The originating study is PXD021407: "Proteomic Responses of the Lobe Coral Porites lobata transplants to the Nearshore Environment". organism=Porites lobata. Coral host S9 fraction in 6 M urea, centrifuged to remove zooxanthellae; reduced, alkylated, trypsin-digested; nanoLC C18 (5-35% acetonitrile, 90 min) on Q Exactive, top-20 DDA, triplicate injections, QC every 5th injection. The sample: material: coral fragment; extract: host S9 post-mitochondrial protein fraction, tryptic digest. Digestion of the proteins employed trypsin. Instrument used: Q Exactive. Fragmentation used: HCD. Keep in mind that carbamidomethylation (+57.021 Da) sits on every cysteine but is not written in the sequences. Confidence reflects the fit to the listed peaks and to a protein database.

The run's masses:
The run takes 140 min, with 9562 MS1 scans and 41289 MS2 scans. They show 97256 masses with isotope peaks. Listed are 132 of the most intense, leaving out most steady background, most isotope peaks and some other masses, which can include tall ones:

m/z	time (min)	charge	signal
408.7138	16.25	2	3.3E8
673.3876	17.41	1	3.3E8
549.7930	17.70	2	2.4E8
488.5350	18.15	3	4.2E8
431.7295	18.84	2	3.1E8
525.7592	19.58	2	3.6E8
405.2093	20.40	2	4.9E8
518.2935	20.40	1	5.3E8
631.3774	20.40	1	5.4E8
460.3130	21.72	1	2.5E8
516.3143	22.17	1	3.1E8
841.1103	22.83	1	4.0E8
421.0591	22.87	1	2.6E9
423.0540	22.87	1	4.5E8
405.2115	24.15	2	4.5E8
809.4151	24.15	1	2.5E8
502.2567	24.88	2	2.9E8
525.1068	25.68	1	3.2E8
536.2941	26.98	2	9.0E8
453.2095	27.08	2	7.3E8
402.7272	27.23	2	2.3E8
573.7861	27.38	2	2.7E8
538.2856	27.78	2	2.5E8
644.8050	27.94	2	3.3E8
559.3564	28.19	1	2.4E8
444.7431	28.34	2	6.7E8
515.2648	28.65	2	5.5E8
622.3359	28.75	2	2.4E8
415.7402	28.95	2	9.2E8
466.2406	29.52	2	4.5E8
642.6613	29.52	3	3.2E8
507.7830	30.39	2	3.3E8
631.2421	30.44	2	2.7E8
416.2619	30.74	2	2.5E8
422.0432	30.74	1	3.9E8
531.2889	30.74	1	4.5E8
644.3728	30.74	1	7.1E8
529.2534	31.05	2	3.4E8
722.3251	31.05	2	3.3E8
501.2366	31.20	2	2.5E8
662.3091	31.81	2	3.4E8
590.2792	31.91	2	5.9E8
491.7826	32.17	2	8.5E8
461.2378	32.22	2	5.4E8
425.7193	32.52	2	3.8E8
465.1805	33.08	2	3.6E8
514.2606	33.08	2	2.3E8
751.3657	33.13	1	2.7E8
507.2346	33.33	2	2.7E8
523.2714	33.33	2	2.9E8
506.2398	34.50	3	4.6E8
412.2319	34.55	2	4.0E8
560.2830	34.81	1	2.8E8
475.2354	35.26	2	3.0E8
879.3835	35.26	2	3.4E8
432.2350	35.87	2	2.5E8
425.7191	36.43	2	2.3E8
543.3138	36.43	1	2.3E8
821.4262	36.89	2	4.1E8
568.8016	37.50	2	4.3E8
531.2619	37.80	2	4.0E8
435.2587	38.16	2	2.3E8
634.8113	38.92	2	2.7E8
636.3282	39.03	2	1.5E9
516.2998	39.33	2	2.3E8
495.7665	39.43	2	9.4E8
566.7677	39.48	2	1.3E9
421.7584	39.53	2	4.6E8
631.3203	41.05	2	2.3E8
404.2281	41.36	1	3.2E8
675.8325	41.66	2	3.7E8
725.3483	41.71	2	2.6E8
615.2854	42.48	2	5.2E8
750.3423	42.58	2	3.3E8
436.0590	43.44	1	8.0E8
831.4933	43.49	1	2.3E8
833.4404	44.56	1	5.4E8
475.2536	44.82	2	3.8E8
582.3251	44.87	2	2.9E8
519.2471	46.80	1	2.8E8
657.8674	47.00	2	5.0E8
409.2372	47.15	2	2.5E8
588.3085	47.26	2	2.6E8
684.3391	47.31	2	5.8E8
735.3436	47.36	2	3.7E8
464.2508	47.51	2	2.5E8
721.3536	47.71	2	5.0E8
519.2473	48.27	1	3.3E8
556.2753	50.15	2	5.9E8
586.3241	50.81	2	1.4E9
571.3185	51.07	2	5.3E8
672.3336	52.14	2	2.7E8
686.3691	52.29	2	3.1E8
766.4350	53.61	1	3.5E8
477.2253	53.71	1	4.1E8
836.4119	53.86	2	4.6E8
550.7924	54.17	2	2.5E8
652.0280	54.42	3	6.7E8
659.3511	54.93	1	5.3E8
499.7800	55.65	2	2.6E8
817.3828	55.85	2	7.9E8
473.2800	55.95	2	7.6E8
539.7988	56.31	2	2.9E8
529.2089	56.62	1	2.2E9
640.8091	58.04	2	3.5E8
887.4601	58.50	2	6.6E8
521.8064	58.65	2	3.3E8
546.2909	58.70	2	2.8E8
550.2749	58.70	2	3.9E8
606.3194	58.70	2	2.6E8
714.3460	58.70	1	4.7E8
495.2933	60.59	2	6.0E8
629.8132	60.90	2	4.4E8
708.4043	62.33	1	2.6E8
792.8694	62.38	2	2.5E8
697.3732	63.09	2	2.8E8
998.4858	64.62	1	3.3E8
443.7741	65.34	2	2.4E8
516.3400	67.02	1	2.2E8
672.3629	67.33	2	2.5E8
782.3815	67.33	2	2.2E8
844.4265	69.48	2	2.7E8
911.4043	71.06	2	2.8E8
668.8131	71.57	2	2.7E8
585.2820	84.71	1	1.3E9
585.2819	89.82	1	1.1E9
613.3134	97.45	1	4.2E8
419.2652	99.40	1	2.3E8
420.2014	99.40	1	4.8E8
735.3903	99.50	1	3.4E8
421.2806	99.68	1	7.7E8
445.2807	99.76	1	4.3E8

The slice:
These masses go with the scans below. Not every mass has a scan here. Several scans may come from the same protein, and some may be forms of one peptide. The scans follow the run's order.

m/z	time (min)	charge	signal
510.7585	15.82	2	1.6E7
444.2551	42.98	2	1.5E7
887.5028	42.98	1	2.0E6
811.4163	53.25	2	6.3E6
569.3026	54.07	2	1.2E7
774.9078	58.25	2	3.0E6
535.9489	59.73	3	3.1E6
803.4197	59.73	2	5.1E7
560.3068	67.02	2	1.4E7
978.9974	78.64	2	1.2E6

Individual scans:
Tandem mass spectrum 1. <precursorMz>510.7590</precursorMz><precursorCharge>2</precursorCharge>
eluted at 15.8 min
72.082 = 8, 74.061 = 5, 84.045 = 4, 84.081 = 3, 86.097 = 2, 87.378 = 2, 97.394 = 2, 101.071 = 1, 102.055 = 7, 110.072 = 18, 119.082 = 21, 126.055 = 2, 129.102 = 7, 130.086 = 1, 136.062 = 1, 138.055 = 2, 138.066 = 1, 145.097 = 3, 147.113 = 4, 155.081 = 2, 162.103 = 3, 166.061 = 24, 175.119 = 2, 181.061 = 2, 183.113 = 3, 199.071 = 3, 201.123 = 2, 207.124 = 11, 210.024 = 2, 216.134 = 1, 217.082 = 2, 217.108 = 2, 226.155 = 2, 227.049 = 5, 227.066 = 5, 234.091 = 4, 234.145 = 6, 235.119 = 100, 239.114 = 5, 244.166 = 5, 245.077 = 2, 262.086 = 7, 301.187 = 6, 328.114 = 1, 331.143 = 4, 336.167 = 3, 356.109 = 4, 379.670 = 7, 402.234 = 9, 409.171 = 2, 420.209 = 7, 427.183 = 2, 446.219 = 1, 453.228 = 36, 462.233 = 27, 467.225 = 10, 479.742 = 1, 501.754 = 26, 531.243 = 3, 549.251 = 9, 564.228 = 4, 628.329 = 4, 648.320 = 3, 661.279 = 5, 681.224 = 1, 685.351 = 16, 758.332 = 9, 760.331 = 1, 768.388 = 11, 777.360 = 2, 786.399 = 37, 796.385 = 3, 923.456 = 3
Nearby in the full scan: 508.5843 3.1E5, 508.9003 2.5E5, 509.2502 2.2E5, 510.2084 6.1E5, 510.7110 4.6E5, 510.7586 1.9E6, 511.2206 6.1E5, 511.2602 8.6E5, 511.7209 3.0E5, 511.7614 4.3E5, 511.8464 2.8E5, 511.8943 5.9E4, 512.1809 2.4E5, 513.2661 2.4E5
Match: PHTGPETGPK
Certainty: 0.99
Protein: phosphoenolpyruvate carboxykinase (GTP) (PLOB_00004381, A0ABN8QBF0)
Fragment assignments:
* 147.11 = y1
* 244.17 = y2
* 301.19 = y3
* 402.23 = y4
* 628.33 = y6
* 685.35 = y7
* 786.40 = y8
* 923.46 = y9
* 462.23 = y9^2+
* 235.12 = b2
* 336.17 = b3
* 777.36 = b8
* 129.10 = y1-H2O
* 130.09 = y1-NH3
* 226.16 = y2-H2O
* 768.39 = y8-H2O
* 453.23 = y9-H2O^2+
* 217.11 = b2-H2O
* 207.12 = a2
* 501.75 = precursor-H2O^2+
* 155.08 = int. GP
* 239.11 = int. HT
* 74.06 = imm(T)
* 84.05 = imm(E-H2O)
* 84.08 = imm(K-NH3)
* 102.06 = imm(E)
* 110.07 = imm(H)

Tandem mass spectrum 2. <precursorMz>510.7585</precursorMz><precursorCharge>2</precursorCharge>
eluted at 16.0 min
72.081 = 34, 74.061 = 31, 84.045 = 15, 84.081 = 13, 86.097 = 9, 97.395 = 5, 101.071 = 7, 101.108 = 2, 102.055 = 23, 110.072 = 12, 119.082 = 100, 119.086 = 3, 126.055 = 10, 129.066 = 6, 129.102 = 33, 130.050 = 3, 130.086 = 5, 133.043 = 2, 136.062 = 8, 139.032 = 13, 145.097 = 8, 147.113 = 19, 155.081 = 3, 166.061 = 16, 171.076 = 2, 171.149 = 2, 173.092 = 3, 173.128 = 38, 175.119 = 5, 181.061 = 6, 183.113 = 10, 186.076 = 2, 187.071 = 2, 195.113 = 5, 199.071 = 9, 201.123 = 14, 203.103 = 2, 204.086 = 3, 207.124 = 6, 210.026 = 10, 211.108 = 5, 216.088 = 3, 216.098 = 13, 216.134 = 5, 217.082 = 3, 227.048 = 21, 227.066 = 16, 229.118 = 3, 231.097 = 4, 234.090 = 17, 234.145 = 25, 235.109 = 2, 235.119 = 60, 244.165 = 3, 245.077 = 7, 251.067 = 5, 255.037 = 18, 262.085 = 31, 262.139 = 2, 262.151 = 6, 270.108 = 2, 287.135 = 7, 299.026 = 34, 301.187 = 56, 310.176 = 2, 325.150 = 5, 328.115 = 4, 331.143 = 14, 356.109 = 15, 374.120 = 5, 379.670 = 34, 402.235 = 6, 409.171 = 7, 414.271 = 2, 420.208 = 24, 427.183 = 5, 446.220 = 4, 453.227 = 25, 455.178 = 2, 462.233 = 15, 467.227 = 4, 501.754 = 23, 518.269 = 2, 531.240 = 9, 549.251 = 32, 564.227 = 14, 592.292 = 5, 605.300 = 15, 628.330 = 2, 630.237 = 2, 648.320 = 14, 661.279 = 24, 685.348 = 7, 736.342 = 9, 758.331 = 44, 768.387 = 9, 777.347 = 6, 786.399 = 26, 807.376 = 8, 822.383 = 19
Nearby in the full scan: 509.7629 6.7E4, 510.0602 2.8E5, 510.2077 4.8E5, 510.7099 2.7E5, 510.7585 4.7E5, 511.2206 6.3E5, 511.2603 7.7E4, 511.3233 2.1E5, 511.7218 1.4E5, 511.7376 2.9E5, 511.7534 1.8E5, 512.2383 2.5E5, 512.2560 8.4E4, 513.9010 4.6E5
Same precursor as scan 1 and at about the same time. Recurring here: that scan's y1, y2, y3, y4, y6, y7, y8 and y9^2+.
Match: PHTGPETGPK
Certainty: 0.99
Protein: phosphoenolpyruvate carboxykinase (GTP) (PLOB_00004381, A0ABN8QBF0)
Fragment assignments:
* 147.11 = y1
* 244.17 = y2
* 301.19 = y3
* 402.24 = y4
* 628.33 = y6
* 685.35 = y7
* 786.40 = y8
* 462.23 = y9^2+
* 235.12 = b2
* 777.35 = b8
* 129.10 = y1-H2O
* 130.09 = y1-NH3
* 768.39 = y8-H2O
* 453.23 = y9-H2O^2+
* 207.12 = a2
* 501.75 = precursor-H2O^2+
* 74.06 = imm(T)
* 84.05 = imm(E-H2O)
* 84.08 = imm(K-NH3)
* 101.11 = imm(K)
* 102.06 = imm(E)
* 110.07 = imm(H)

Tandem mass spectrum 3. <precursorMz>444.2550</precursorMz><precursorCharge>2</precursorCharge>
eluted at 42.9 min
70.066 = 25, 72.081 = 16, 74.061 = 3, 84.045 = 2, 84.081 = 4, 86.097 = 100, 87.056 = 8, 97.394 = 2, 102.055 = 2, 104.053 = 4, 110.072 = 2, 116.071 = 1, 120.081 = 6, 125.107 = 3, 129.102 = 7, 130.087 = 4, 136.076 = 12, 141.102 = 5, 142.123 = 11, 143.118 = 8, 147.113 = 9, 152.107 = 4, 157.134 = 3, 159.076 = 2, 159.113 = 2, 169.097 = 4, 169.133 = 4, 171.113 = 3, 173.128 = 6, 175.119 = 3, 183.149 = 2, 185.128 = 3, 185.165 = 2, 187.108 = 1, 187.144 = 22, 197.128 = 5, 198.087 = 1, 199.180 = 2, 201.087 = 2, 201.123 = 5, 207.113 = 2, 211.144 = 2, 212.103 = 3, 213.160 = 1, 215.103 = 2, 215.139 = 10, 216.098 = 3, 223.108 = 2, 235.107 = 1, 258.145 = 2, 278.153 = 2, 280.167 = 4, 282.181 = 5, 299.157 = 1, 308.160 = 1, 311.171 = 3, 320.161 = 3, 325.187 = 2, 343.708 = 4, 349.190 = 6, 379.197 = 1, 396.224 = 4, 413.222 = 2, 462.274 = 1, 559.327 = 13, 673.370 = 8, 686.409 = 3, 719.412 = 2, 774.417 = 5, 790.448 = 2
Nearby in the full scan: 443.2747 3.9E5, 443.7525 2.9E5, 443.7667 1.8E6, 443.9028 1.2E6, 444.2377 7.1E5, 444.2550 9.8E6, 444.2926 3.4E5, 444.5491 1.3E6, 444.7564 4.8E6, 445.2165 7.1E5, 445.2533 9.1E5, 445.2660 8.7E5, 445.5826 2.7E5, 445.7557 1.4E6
Match: LTNPIAMK
Certainty: 0.99
Protein: phosphoenolpyruvate carboxykinase (GTP) (PLOB_00004381, A0ABN8QBF0)
Fragment assignments:
* 147.11 = y1
* 278.15 = y2
* 349.19 = y3
* 462.27 = y4
* 559.33 = y5
* 280.17 = y5^2+
* 673.37 = y6
* 774.42 = y7
* 215.14 = b2
* 129.10 = y1-H2O
* 130.09 = y1-NH3
* 379.20 = y7-NH3^2+
* 197.13 = b2-H2O
* 311.17 = b3-H2O
* 187.14 = a2
* 157.13 = int. IA-CO
* 183.15 = int. PI-CO
* 185.13 = int. IA
* 198.09 = int. TN-H2O
* 211.14 = int. PI
* 212.10 = int. NP
* 216.10 = int. TN
* 282.18 = int. PIA
* 325.19 = int. NPI
* 396.22 = int. NPIA
* 413.22 = int. PIAM
* 70.07 = imm(P)
* 74.06 = imm(T)
* 84.08 = imm(K-NH3)
* 86.10 = imm(L/I)
* 87.06 = imm(N)
* 104.05 = imm(M)

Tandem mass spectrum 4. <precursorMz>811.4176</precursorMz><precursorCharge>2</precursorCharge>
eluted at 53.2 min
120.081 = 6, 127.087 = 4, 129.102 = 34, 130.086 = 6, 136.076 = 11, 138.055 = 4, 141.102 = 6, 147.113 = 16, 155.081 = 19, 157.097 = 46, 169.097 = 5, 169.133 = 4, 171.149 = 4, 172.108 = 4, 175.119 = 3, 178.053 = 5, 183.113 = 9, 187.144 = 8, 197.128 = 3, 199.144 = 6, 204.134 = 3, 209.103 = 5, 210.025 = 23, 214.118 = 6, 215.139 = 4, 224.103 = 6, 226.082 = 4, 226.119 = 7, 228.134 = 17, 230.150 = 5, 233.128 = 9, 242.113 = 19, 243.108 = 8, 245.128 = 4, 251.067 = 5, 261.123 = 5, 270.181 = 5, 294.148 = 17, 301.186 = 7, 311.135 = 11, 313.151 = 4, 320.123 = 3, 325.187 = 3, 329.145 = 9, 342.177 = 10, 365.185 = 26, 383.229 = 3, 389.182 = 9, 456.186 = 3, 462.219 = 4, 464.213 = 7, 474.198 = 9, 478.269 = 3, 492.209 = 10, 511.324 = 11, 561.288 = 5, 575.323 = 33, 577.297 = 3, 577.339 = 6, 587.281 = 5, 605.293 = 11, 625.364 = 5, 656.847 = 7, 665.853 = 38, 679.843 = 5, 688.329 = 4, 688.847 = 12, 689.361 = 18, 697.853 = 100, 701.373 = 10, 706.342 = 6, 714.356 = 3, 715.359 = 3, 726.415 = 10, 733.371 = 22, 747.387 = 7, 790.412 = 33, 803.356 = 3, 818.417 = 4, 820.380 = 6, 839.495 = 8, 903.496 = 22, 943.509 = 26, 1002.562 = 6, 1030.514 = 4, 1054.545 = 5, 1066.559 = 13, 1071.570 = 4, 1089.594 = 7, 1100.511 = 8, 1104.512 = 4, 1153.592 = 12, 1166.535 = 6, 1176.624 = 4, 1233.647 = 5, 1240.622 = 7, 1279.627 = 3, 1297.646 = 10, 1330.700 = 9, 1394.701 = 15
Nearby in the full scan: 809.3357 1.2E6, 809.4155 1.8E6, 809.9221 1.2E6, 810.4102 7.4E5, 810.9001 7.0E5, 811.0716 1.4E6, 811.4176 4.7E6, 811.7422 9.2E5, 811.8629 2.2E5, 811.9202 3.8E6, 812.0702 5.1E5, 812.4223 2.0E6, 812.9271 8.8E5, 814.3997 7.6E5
Match: GVAPGSSYLTNPIAM[Oxidation]K
Certainty: 0.99
Protein: phosphoenolpyruvate carboxykinase (GTP) (PLOB_00004381, A0ABN8QBF0)
Fragment assignments:
* 147.11 = y1
* 294.15 = y2
* 365.19 = y3
* 478.27 = y4
* 575.32 = y5
* 689.36 = y6
* 790.41 = y7
* 903.50 = y8
* 1066.56 = y9
* 1153.59 = y10
* 577.30 = y10^2+
* 1240.62 = y11
* 1297.65 = y12
* 1394.70 = y13
* 697.85 = y13^2+
* 733.37 = y14^2+
* 157.10 = b2
* 228.13 = b3
* 325.19 = b4
* 130.09 = y1-NH3
* 230.15 = y2-CH4SO
* 301.19 = y3-CH4SO
* 511.32 = y5-CH4SO
* 625.36 = y6-CH4SO
* 726.42 = y7-CH4SO
* 839.50 = y8-CH4SO
* 1002.56 = y9-CH4SO
* 1089.59 = y10-CH4SO
* 1176.62 = y11-CH4SO
* 1233.65 = y12-CH4SO
* 1279.63 = y12-H2O
* 1330.70 = y13-CH4SO
* 665.85 = y13-CH4SO^2+
* 688.85 = y13-H2O^2+
* 701.37 = y14-CH4SO^2+
* 129.10 = a2
* 127.09 = int. PG-CO
* 141.10 = int. AP-CO
* 155.08 = int. PG
* 169.10 = int. AP
* 187.14 = int. LT-CO
* 197.13 = int. LT-H2O
* 215.14 = int. LT
* 224.10 = int. PGS-H2O
* 226.12 = int. APG
* 242.11 = int. PGS
* 313.15 = int. TNP
* 329.15 = int. PGSS
* 492.21 = int. PGSSY
* 605.29 = int. PGSSYL
* 136.08 = imm(Y)

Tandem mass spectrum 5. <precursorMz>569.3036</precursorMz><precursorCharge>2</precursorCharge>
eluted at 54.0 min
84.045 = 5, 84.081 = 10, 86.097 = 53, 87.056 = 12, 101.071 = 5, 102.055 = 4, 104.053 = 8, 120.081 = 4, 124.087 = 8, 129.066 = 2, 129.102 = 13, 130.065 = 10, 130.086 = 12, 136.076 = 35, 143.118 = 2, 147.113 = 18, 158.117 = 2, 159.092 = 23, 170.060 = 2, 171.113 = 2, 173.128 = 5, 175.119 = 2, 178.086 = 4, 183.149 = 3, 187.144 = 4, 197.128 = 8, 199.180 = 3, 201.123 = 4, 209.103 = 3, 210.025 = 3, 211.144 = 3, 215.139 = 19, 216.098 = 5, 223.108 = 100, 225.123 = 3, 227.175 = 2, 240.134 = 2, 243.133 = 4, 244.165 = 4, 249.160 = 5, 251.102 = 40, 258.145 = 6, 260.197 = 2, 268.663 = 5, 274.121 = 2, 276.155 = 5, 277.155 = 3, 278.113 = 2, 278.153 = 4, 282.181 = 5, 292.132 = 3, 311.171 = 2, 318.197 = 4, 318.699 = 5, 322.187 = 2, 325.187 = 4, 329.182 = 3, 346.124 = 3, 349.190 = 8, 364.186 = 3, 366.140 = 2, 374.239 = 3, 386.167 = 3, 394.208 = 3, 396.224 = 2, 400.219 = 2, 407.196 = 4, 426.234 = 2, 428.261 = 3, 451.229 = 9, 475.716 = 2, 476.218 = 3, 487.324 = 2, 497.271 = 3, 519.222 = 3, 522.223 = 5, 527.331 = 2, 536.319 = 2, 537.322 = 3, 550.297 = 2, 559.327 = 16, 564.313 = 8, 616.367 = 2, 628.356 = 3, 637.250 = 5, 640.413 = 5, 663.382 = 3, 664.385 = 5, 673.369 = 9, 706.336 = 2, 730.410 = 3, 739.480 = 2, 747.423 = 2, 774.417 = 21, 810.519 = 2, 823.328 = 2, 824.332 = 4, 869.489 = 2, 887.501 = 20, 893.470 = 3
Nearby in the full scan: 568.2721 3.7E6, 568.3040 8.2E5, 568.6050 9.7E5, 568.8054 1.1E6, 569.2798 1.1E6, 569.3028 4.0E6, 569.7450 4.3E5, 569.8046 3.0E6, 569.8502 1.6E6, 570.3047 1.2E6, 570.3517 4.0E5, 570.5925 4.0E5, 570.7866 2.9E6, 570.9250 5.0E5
Against scan 3, the neutral mass is about 250.10 Da heavier. Recurring here: scan 3's y1, y2, y3, y5, y6 and y7.
Match: SYLTNPIAMK
Certainty: 0.99
Protein: phosphoenolpyruvate carboxykinase (GTP) (PLOB_00004381, A0ABN8QBF0)
Fragment assignments:
* 147.11 = y1
* 278.15 = y2
* 349.19 = y3
* 559.33 = y5
* 673.37 = y6
* 774.42 = y7
* 887.50 = y8
* 251.10 = b2
* 364.19 = b3
* 129.10 = y1-H2O
* 130.09 = y1-NH3
* 869.49 = y8-H2O
* 223.11 = a2
* 183.15 = int. PI-CO
* 187.14 = int. LT-CO
* 197.13 = int. LT-H2O
* 211.14 = int. PI
* 215.14 = int. LT
* 216.10 = int. TN
* 249.16 = int. YL-CO
* 277.16 = int. YL
* 282.18 = int. PIA
* 311.17 = int. LTN-H2O
* 325.19 = int. NPI
* 329.18 = int. LTN
* 396.22 = int. NPIA
* 426.23 = int. LTNP
* 84.08 = imm(K-NH3)
* 86.10 = imm(L/I)
* 87.06 = imm(N)
* 104.05 = imm(M)
* 136.08 = imm(Y)

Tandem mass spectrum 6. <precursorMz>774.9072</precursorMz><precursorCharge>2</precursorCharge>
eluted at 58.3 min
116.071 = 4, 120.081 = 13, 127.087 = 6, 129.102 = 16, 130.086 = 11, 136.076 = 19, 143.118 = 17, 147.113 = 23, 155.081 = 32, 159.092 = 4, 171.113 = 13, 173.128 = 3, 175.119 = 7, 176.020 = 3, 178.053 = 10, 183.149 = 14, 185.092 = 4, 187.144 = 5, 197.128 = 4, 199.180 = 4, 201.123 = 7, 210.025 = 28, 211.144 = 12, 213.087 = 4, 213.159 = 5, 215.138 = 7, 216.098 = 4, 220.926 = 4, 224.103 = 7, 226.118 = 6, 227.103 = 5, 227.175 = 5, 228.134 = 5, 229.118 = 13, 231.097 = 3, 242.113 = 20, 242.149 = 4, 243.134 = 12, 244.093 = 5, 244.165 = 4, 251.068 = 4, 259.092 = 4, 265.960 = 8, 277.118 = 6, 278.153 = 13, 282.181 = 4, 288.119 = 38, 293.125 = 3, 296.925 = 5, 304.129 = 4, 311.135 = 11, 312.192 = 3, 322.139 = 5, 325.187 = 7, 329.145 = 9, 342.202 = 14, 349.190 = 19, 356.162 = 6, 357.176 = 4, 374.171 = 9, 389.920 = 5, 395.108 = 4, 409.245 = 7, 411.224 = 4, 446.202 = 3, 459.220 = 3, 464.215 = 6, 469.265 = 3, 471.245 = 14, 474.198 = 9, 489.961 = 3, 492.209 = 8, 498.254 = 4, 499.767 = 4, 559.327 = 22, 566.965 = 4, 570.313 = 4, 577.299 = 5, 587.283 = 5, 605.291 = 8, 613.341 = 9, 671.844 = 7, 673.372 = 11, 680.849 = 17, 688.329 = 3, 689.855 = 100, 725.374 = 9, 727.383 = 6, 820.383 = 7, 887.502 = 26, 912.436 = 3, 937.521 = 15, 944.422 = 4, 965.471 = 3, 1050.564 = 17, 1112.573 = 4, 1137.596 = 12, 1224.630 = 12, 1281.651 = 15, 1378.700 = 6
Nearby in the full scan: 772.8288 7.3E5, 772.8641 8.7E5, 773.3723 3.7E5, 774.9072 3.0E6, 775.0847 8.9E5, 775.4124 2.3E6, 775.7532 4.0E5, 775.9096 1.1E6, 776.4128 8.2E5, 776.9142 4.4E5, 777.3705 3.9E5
Against scan 5, the neutral mass is about 411.21 Da heavier. Recurring here: scan 5's y1, y2, y3, y5, y6 and y8.
Match: VAPGSSYLTNPIAMK
Certainty: 0.99
Protein: phosphoenolpyruvate carboxykinase (GTP) (PLOB_00004381, A0ABN8QBF0)
Fragment assignments:
* 147.11 = y1
* 278.15 = y2
* 349.19 = y3
* 559.33 = y5
* 673.37 = y6
* 887.50 = y8
* 1050.56 = y9
* 1137.60 = y10
* 1224.63 = y11
* 1281.65 = y12
* 1378.70 = y13
* 689.86 = y13^2+
* 725.37 = y14^2+
* 171.11 = b2
* 325.19 = b4
* 129.10 = y1-H2O
* 130.09 = y1-NH3
* 680.85 = y13-H2O^2+
* 143.12 = a2
* 224.10 = int. PGS-H2O
* 226.12 = int. APG
* 242.11 = int. PGS
* 282.18 = int. PIA
* 329.15 = int. PGSS
* 492.21 = int. PGSSY
* 605.29 = int. PGSSYL
* 136.08 = imm(Y)

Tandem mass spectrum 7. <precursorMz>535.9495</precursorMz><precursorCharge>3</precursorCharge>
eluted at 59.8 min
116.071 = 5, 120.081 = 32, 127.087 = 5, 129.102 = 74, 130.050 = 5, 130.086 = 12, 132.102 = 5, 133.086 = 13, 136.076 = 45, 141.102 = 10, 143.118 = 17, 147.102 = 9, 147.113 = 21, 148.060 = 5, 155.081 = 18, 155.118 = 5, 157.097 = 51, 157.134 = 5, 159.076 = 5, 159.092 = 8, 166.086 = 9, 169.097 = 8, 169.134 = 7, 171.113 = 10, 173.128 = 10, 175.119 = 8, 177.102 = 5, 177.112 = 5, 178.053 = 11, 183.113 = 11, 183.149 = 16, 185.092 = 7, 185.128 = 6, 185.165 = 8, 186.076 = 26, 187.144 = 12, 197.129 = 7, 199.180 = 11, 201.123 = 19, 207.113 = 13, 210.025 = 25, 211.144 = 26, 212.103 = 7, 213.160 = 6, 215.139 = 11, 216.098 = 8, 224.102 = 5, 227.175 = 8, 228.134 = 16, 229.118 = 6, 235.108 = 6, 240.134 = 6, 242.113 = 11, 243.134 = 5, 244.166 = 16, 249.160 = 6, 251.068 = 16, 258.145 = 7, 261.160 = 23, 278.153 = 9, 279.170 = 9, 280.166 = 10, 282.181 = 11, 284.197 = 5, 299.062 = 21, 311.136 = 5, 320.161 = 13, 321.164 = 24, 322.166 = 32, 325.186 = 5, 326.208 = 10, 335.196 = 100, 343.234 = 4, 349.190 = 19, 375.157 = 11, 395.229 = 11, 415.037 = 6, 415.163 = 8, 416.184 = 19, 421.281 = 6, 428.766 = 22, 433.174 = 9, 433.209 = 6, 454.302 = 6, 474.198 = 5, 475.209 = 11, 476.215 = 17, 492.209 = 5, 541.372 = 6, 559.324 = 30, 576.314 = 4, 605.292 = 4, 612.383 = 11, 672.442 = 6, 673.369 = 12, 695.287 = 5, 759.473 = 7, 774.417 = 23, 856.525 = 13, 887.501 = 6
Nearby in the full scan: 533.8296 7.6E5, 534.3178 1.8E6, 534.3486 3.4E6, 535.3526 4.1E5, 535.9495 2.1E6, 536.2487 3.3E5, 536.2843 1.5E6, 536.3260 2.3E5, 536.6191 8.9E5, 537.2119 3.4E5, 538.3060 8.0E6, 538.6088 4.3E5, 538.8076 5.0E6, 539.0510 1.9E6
Compared with scan 4, the neutral mass is about 15.99 Da lighter. The peaks in common include scan 4's b2, b3, b4 and y1. Shifted by that mass: that scan's y2 to 278.15, y3 to 349.19, y5 to 559.32, y6 to 673.37, y7 to 774.42.
Match: GVAPGSSYLTNPIAMK
Certainty: 0.99
Protein: phosphoenolpyruvate carboxykinase (GTP) (PLOB_00004381, A0ABN8QBF0)
Fragment assignments:
* 147.11 = y1
* 278.15 = y2
* 349.19 = y3
* 559.32 = y5
* 280.17 = y5^2+
* 673.37 = y6
* 774.42 = y7
* 887.50 = y8
* 157.10 = b2
* 228.13 = b3
* 325.19 = b4
* 130.09 = y1-NH3
* 129.10 = a2
* 224.10 = int. PGS-H2O
* 242.11 = int. PGS
* 282.18 = int. PIA
* 492.21 = int. PGSSY
* 605.29 = int. PGSSYL
* 136.08 = imm(Y)

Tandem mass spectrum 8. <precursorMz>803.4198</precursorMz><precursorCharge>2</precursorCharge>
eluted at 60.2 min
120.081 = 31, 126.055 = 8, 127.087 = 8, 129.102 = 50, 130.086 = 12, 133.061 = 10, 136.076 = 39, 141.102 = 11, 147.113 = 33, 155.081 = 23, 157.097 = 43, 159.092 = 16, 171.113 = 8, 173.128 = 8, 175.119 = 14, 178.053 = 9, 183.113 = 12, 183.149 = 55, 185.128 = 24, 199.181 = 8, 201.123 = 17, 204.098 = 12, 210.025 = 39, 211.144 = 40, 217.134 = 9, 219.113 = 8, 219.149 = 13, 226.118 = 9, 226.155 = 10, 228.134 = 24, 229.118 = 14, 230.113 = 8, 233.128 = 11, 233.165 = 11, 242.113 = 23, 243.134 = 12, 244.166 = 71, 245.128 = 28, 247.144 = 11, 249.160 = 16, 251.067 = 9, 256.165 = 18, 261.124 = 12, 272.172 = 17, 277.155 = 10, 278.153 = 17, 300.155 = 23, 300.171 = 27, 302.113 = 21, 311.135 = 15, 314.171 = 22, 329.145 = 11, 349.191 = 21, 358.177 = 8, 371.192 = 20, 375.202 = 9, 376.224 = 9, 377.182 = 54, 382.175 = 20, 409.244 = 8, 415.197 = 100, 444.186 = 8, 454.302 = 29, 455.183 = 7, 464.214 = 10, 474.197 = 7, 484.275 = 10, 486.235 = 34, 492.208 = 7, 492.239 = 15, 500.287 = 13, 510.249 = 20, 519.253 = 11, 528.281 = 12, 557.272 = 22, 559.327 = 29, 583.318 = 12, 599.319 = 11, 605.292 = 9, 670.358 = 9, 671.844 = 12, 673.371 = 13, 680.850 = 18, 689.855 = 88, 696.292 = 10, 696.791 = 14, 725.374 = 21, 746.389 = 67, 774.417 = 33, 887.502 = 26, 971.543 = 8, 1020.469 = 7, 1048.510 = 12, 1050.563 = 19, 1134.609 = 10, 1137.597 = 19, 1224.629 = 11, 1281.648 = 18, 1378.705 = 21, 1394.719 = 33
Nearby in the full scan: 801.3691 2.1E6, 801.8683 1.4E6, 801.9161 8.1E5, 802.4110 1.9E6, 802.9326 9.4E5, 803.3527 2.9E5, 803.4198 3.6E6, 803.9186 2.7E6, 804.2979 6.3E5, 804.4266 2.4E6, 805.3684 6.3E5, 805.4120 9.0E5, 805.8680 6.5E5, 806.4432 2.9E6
Same neutral mass as scan 7, at another charge and at about the same time. The peaks in common include scan 7's b3, y1, y2, y3, y5, y6, y7 and y8.
Match: GVAPGSSYLTNPIAMK
Certainty: 0.99
Protein: phosphoenolpyruvate carboxykinase (GTP) (PLOB_00004381, A0ABN8QBF0)
Fragment assignments:
* 147.11 = y1
* 278.15 = y2
* 349.19 = y3
* 559.33 = y5
* 673.37 = y6
* 774.42 = y7
* 887.50 = y8
* 1050.56 = y9
* 1137.60 = y10
* 1224.63 = y11
* 1281.65 = y12
* 1378.71 = y13
* 689.86 = y13^2+
* 725.37 = y14^2+
* 157.10 = b2
* 228.13 = b3
* 130.09 = y1-NH3
* 261.12 = y2-NH3
* 680.85 = y13-H2O^2+
* 129.10 = a2
* 226.12 = int. APG
* 242.11 = int. PGS
* 329.15 = int. PGSS
* 492.21 = int. PGSSY
* 605.29 = int. PGSSYL
* 136.08 = imm(Y)

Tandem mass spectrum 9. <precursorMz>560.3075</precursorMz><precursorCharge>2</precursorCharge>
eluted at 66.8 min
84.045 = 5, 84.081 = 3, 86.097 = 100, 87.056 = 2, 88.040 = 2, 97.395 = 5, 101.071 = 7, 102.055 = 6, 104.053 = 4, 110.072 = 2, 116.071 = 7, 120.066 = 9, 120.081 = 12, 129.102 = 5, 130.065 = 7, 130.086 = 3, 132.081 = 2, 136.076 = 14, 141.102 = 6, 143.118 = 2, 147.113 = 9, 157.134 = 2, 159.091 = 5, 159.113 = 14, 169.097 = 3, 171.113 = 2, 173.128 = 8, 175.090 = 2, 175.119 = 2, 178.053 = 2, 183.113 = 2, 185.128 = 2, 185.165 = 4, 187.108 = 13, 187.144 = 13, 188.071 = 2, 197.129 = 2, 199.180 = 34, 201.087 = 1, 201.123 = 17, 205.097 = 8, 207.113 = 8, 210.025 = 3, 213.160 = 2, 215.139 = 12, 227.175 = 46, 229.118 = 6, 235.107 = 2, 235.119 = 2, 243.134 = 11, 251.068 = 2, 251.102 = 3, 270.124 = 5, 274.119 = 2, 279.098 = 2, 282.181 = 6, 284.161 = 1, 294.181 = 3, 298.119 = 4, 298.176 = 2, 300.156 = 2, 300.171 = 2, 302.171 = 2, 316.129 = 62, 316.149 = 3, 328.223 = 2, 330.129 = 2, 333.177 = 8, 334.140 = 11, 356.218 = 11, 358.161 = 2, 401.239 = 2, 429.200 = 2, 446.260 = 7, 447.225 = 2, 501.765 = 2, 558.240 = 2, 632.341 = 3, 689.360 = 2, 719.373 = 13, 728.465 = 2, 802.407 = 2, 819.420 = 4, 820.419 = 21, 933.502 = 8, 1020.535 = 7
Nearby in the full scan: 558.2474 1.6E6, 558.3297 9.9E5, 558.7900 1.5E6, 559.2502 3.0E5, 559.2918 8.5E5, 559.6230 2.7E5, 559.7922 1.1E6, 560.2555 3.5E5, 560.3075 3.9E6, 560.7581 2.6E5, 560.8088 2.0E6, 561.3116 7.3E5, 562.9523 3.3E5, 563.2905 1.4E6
Match: VSITSWLGEK
Certainty: 0.99
Protein: phosphoenolpyruvate carboxykinase (GTP) (PLOB_00004381, A0ABN8QBF0)
Fragment assignments:
* 147.11 = y1
* 333.18 = y3
* 446.26 = y4
* 632.34 = y5
* 719.37 = y6
* 820.42 = y7
* 933.50 = y8
* 1020.54 = y9
* 187.11 = b2
* 401.24 = b4
* 129.10 = y1-H2O
* 130.09 = y1-NH3
* 316.15 = y3-NH3
* 802.41 = y7-H2O
* 501.77 = y9-H2O^2+
* 169.10 = b2-H2O
* 282.18 = b3-H2O
* 159.11 = a2
* 284.16 = int. SIT-H2O
* 300.16 = int. LGE
* 302.17 = int. SIT
* 84.05 = imm(E-H2O)
* 84.08 = imm(K-NH3)
* 86.10 = imm(L/I)
* 102.06 = imm(E)
* 159.09 = imm(W)

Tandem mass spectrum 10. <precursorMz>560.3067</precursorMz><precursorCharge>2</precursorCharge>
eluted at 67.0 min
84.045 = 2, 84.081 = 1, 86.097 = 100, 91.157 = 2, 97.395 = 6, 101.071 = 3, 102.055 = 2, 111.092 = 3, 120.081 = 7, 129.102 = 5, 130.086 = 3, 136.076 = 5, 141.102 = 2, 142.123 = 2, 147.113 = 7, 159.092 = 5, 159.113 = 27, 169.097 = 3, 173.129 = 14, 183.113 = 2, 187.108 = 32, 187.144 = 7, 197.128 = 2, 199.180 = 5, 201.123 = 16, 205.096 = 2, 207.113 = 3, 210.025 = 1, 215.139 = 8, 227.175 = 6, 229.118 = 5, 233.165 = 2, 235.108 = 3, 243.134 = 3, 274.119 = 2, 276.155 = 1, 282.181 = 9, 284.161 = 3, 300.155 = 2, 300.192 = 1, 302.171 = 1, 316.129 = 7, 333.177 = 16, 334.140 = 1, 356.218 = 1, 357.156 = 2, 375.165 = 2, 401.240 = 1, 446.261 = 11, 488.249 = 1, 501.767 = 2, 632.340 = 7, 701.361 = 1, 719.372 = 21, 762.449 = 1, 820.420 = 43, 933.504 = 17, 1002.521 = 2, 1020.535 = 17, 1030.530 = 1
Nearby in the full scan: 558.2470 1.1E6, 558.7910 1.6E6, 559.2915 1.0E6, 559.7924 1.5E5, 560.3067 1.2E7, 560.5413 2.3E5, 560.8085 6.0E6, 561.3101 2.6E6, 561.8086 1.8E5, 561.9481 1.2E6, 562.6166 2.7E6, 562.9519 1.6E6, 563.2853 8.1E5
The same precursor as scan 9 and at about the same time. The peaks in common include that scan's y1, y3, y4, y5, y6, y7, y8 and y9.
Match: VSITSWLGEK
Certainty: 0.99
Protein: phosphoenolpyruvate carboxykinase (GTP) (PLOB_00004381, A0ABN8QBF0)
Fragment assignments:
* 147.11 = y1
* 276.16 = y2
* 333.18 = y3
* 446.26 = y4
* 632.34 = y5
* 719.37 = y6
* 820.42 = y7
* 933.50 = y8
* 1020.54 = y9
* 187.11 = b2
* 300.19 = b3
* 401.24 = b4
* 129.10 = y1-H2O
* 130.09 = y1-NH3
* 701.36 = y6-H2O
* 1002.52 = y9-H2O
* 501.77 = y9-H2O^2+
* 169.10 = b2-H2O
* 282.18 = b3-H2O
* 159.11 = a2
* 173.13 = int. SI-CO
* 183.11 = int. SI-H2O
* 187.14 = int. IT-CO
* 197.13 = int. IT-H2O
* 201.12 = int. SI
* 215.14 = int. IT
* 274.12 = int. SW
* 284.16 = int. SIT-H2O
* 300.16 = int. LGE
* 302.17 = int. SIT
* 357.16 = int. TSW-H2O
* 375.17 = int. TSW
* 488.25 = int. ITSW
* 84.05 = imm(E-H2O)
* 84.08 = imm(K-NH3)
* 86.10 = imm(L/I)
* 102.06 = imm(E)
* 159.09 = imm(W)

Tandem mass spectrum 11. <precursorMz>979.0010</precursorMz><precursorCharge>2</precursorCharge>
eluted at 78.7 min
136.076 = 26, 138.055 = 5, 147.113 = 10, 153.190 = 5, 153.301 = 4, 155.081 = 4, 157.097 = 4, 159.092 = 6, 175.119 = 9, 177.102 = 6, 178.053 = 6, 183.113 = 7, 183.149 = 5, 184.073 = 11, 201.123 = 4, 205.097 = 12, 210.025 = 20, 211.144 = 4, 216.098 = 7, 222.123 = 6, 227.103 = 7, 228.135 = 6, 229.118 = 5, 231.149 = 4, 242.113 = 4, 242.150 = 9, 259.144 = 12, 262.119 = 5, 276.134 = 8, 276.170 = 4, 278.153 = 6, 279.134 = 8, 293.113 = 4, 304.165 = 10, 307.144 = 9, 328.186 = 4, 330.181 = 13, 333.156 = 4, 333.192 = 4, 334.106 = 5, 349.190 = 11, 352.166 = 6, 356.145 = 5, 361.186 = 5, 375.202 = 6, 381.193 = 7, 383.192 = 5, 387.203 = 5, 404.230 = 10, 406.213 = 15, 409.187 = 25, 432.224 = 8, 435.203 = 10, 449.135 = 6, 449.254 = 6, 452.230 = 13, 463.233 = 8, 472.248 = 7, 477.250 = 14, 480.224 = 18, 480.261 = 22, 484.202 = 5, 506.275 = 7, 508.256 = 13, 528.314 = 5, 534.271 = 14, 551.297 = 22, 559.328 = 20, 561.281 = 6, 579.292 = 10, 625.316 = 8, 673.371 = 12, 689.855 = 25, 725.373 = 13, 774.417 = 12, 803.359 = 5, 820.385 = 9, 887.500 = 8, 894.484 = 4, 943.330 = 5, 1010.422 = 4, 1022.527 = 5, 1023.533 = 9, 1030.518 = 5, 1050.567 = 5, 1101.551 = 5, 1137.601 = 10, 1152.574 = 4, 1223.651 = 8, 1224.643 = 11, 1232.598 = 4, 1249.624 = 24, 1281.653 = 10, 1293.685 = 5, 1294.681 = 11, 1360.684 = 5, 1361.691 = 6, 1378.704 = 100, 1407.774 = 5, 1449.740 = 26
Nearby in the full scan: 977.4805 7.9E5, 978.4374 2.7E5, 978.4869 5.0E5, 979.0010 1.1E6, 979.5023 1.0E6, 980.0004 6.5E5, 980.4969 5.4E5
Compared with scan 7, the neutral mass is about 351.16 Da heavier. Recurring here: that scan's y1, y2, y3, y5, y6, y7 and y8. Moved by the same mass: scan 7's b2 to 508.26 (b5 here), b3 to 579.29 (b6 here).
Match: GFFGVAPGSSYLTNPIAMK
Certainty: 0.99
Protein: phosphoenolpyruvate carboxykinase (GTP) (PLOB_00004381, A0ABN8QBF0)
Fragment assignments:
* 147.11 = y1
* 278.15 = y2
* 349.19 = y3
* 559.33 = y5
* 673.37 = y6
* 774.42 = y7
* 887.50 = y8
* 1050.57 = y9
* 1137.60 = y10
* 1281.65 = y12
* 1378.70 = y13
* 689.86 = y13^2+
* 1449.74 = y14
* 725.37 = y14^2+
* 205.10 = b2
* 352.17 = b3
* 409.19 = b4
* 508.26 = b5
* 579.29 = b6
* 1360.68 = y13-H2O
* 561.28 = b6-H2O
* 177.10 = a2
* 381.19 = a4
* 480.26 = a5
* 551.30 = a6
* 155.08 = int. PG
* 157.10 = int. GV
* 183.15 = int. PI-CO
* 211.14 = int. PI
* 216.10 = int. TN
* 228.14 = int. GVA
* 242.11 = int. PGS
* 304.17 = int. FGV
* 375.20 = int. FGVA
* 136.08 = imm(Y)
* 1361.69 = y13-H2O isotope

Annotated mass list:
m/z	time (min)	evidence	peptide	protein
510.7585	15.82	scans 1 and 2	PHTGPETGPK	phosphoenolpyruvate carboxykinase (GTP) (A0ABN8QBF0)
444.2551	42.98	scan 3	LTNPIAMK	phosphoenolpyruvate carboxykinase (GTP) (A0ABN8QBF0)
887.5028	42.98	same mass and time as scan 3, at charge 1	LTNPIAMK	phosphoenolpyruvate carboxykinase (GTP) (A0ABN8QBF0)
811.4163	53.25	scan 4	GVAPGSSYLTNPIAM[Oxidation]K	phosphoenolpyruvate carboxykinase (GTP) (A0ABN8QBF0)
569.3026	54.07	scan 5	SYLTNPIAMK	phosphoenolpyruvate carboxykinase (GTP) (A0ABN8QBF0)
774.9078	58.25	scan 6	VAPGSSYLTNPIAMK	phosphoenolpyruvate carboxykinase (GTP) (A0ABN8QBF0)
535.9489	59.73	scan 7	GVAPGSSYLTNPIAMK	phosphoenolpyruvate carboxykinase (GTP) (A0ABN8QBF0)
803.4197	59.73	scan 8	GVAPGSSYLTNPIAMK	phosphoenolpyruvate carboxykinase (GTP) (A0ABN8QBF0)
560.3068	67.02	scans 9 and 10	VSITSWLGEK	phosphoenolpyruvate carboxykinase (GTP) (A0ABN8QBF0)
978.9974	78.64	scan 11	GFFGVAPGSSYLTNPIAMK	phosphoenolpyruvate carboxykinase (GTP) (A0ABN8QBF0)

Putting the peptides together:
- Scans 1, 2, 3, 4, 5, 6, 7, 8, 9, 10 and 11: 7 peptides of phosphoenolpyruvate carboxykinase (GTP) (PLOB_00004381, A0ABN8QBF0). These scans cover residues 327-345, 378-387 and 391-400 of its 626 residues.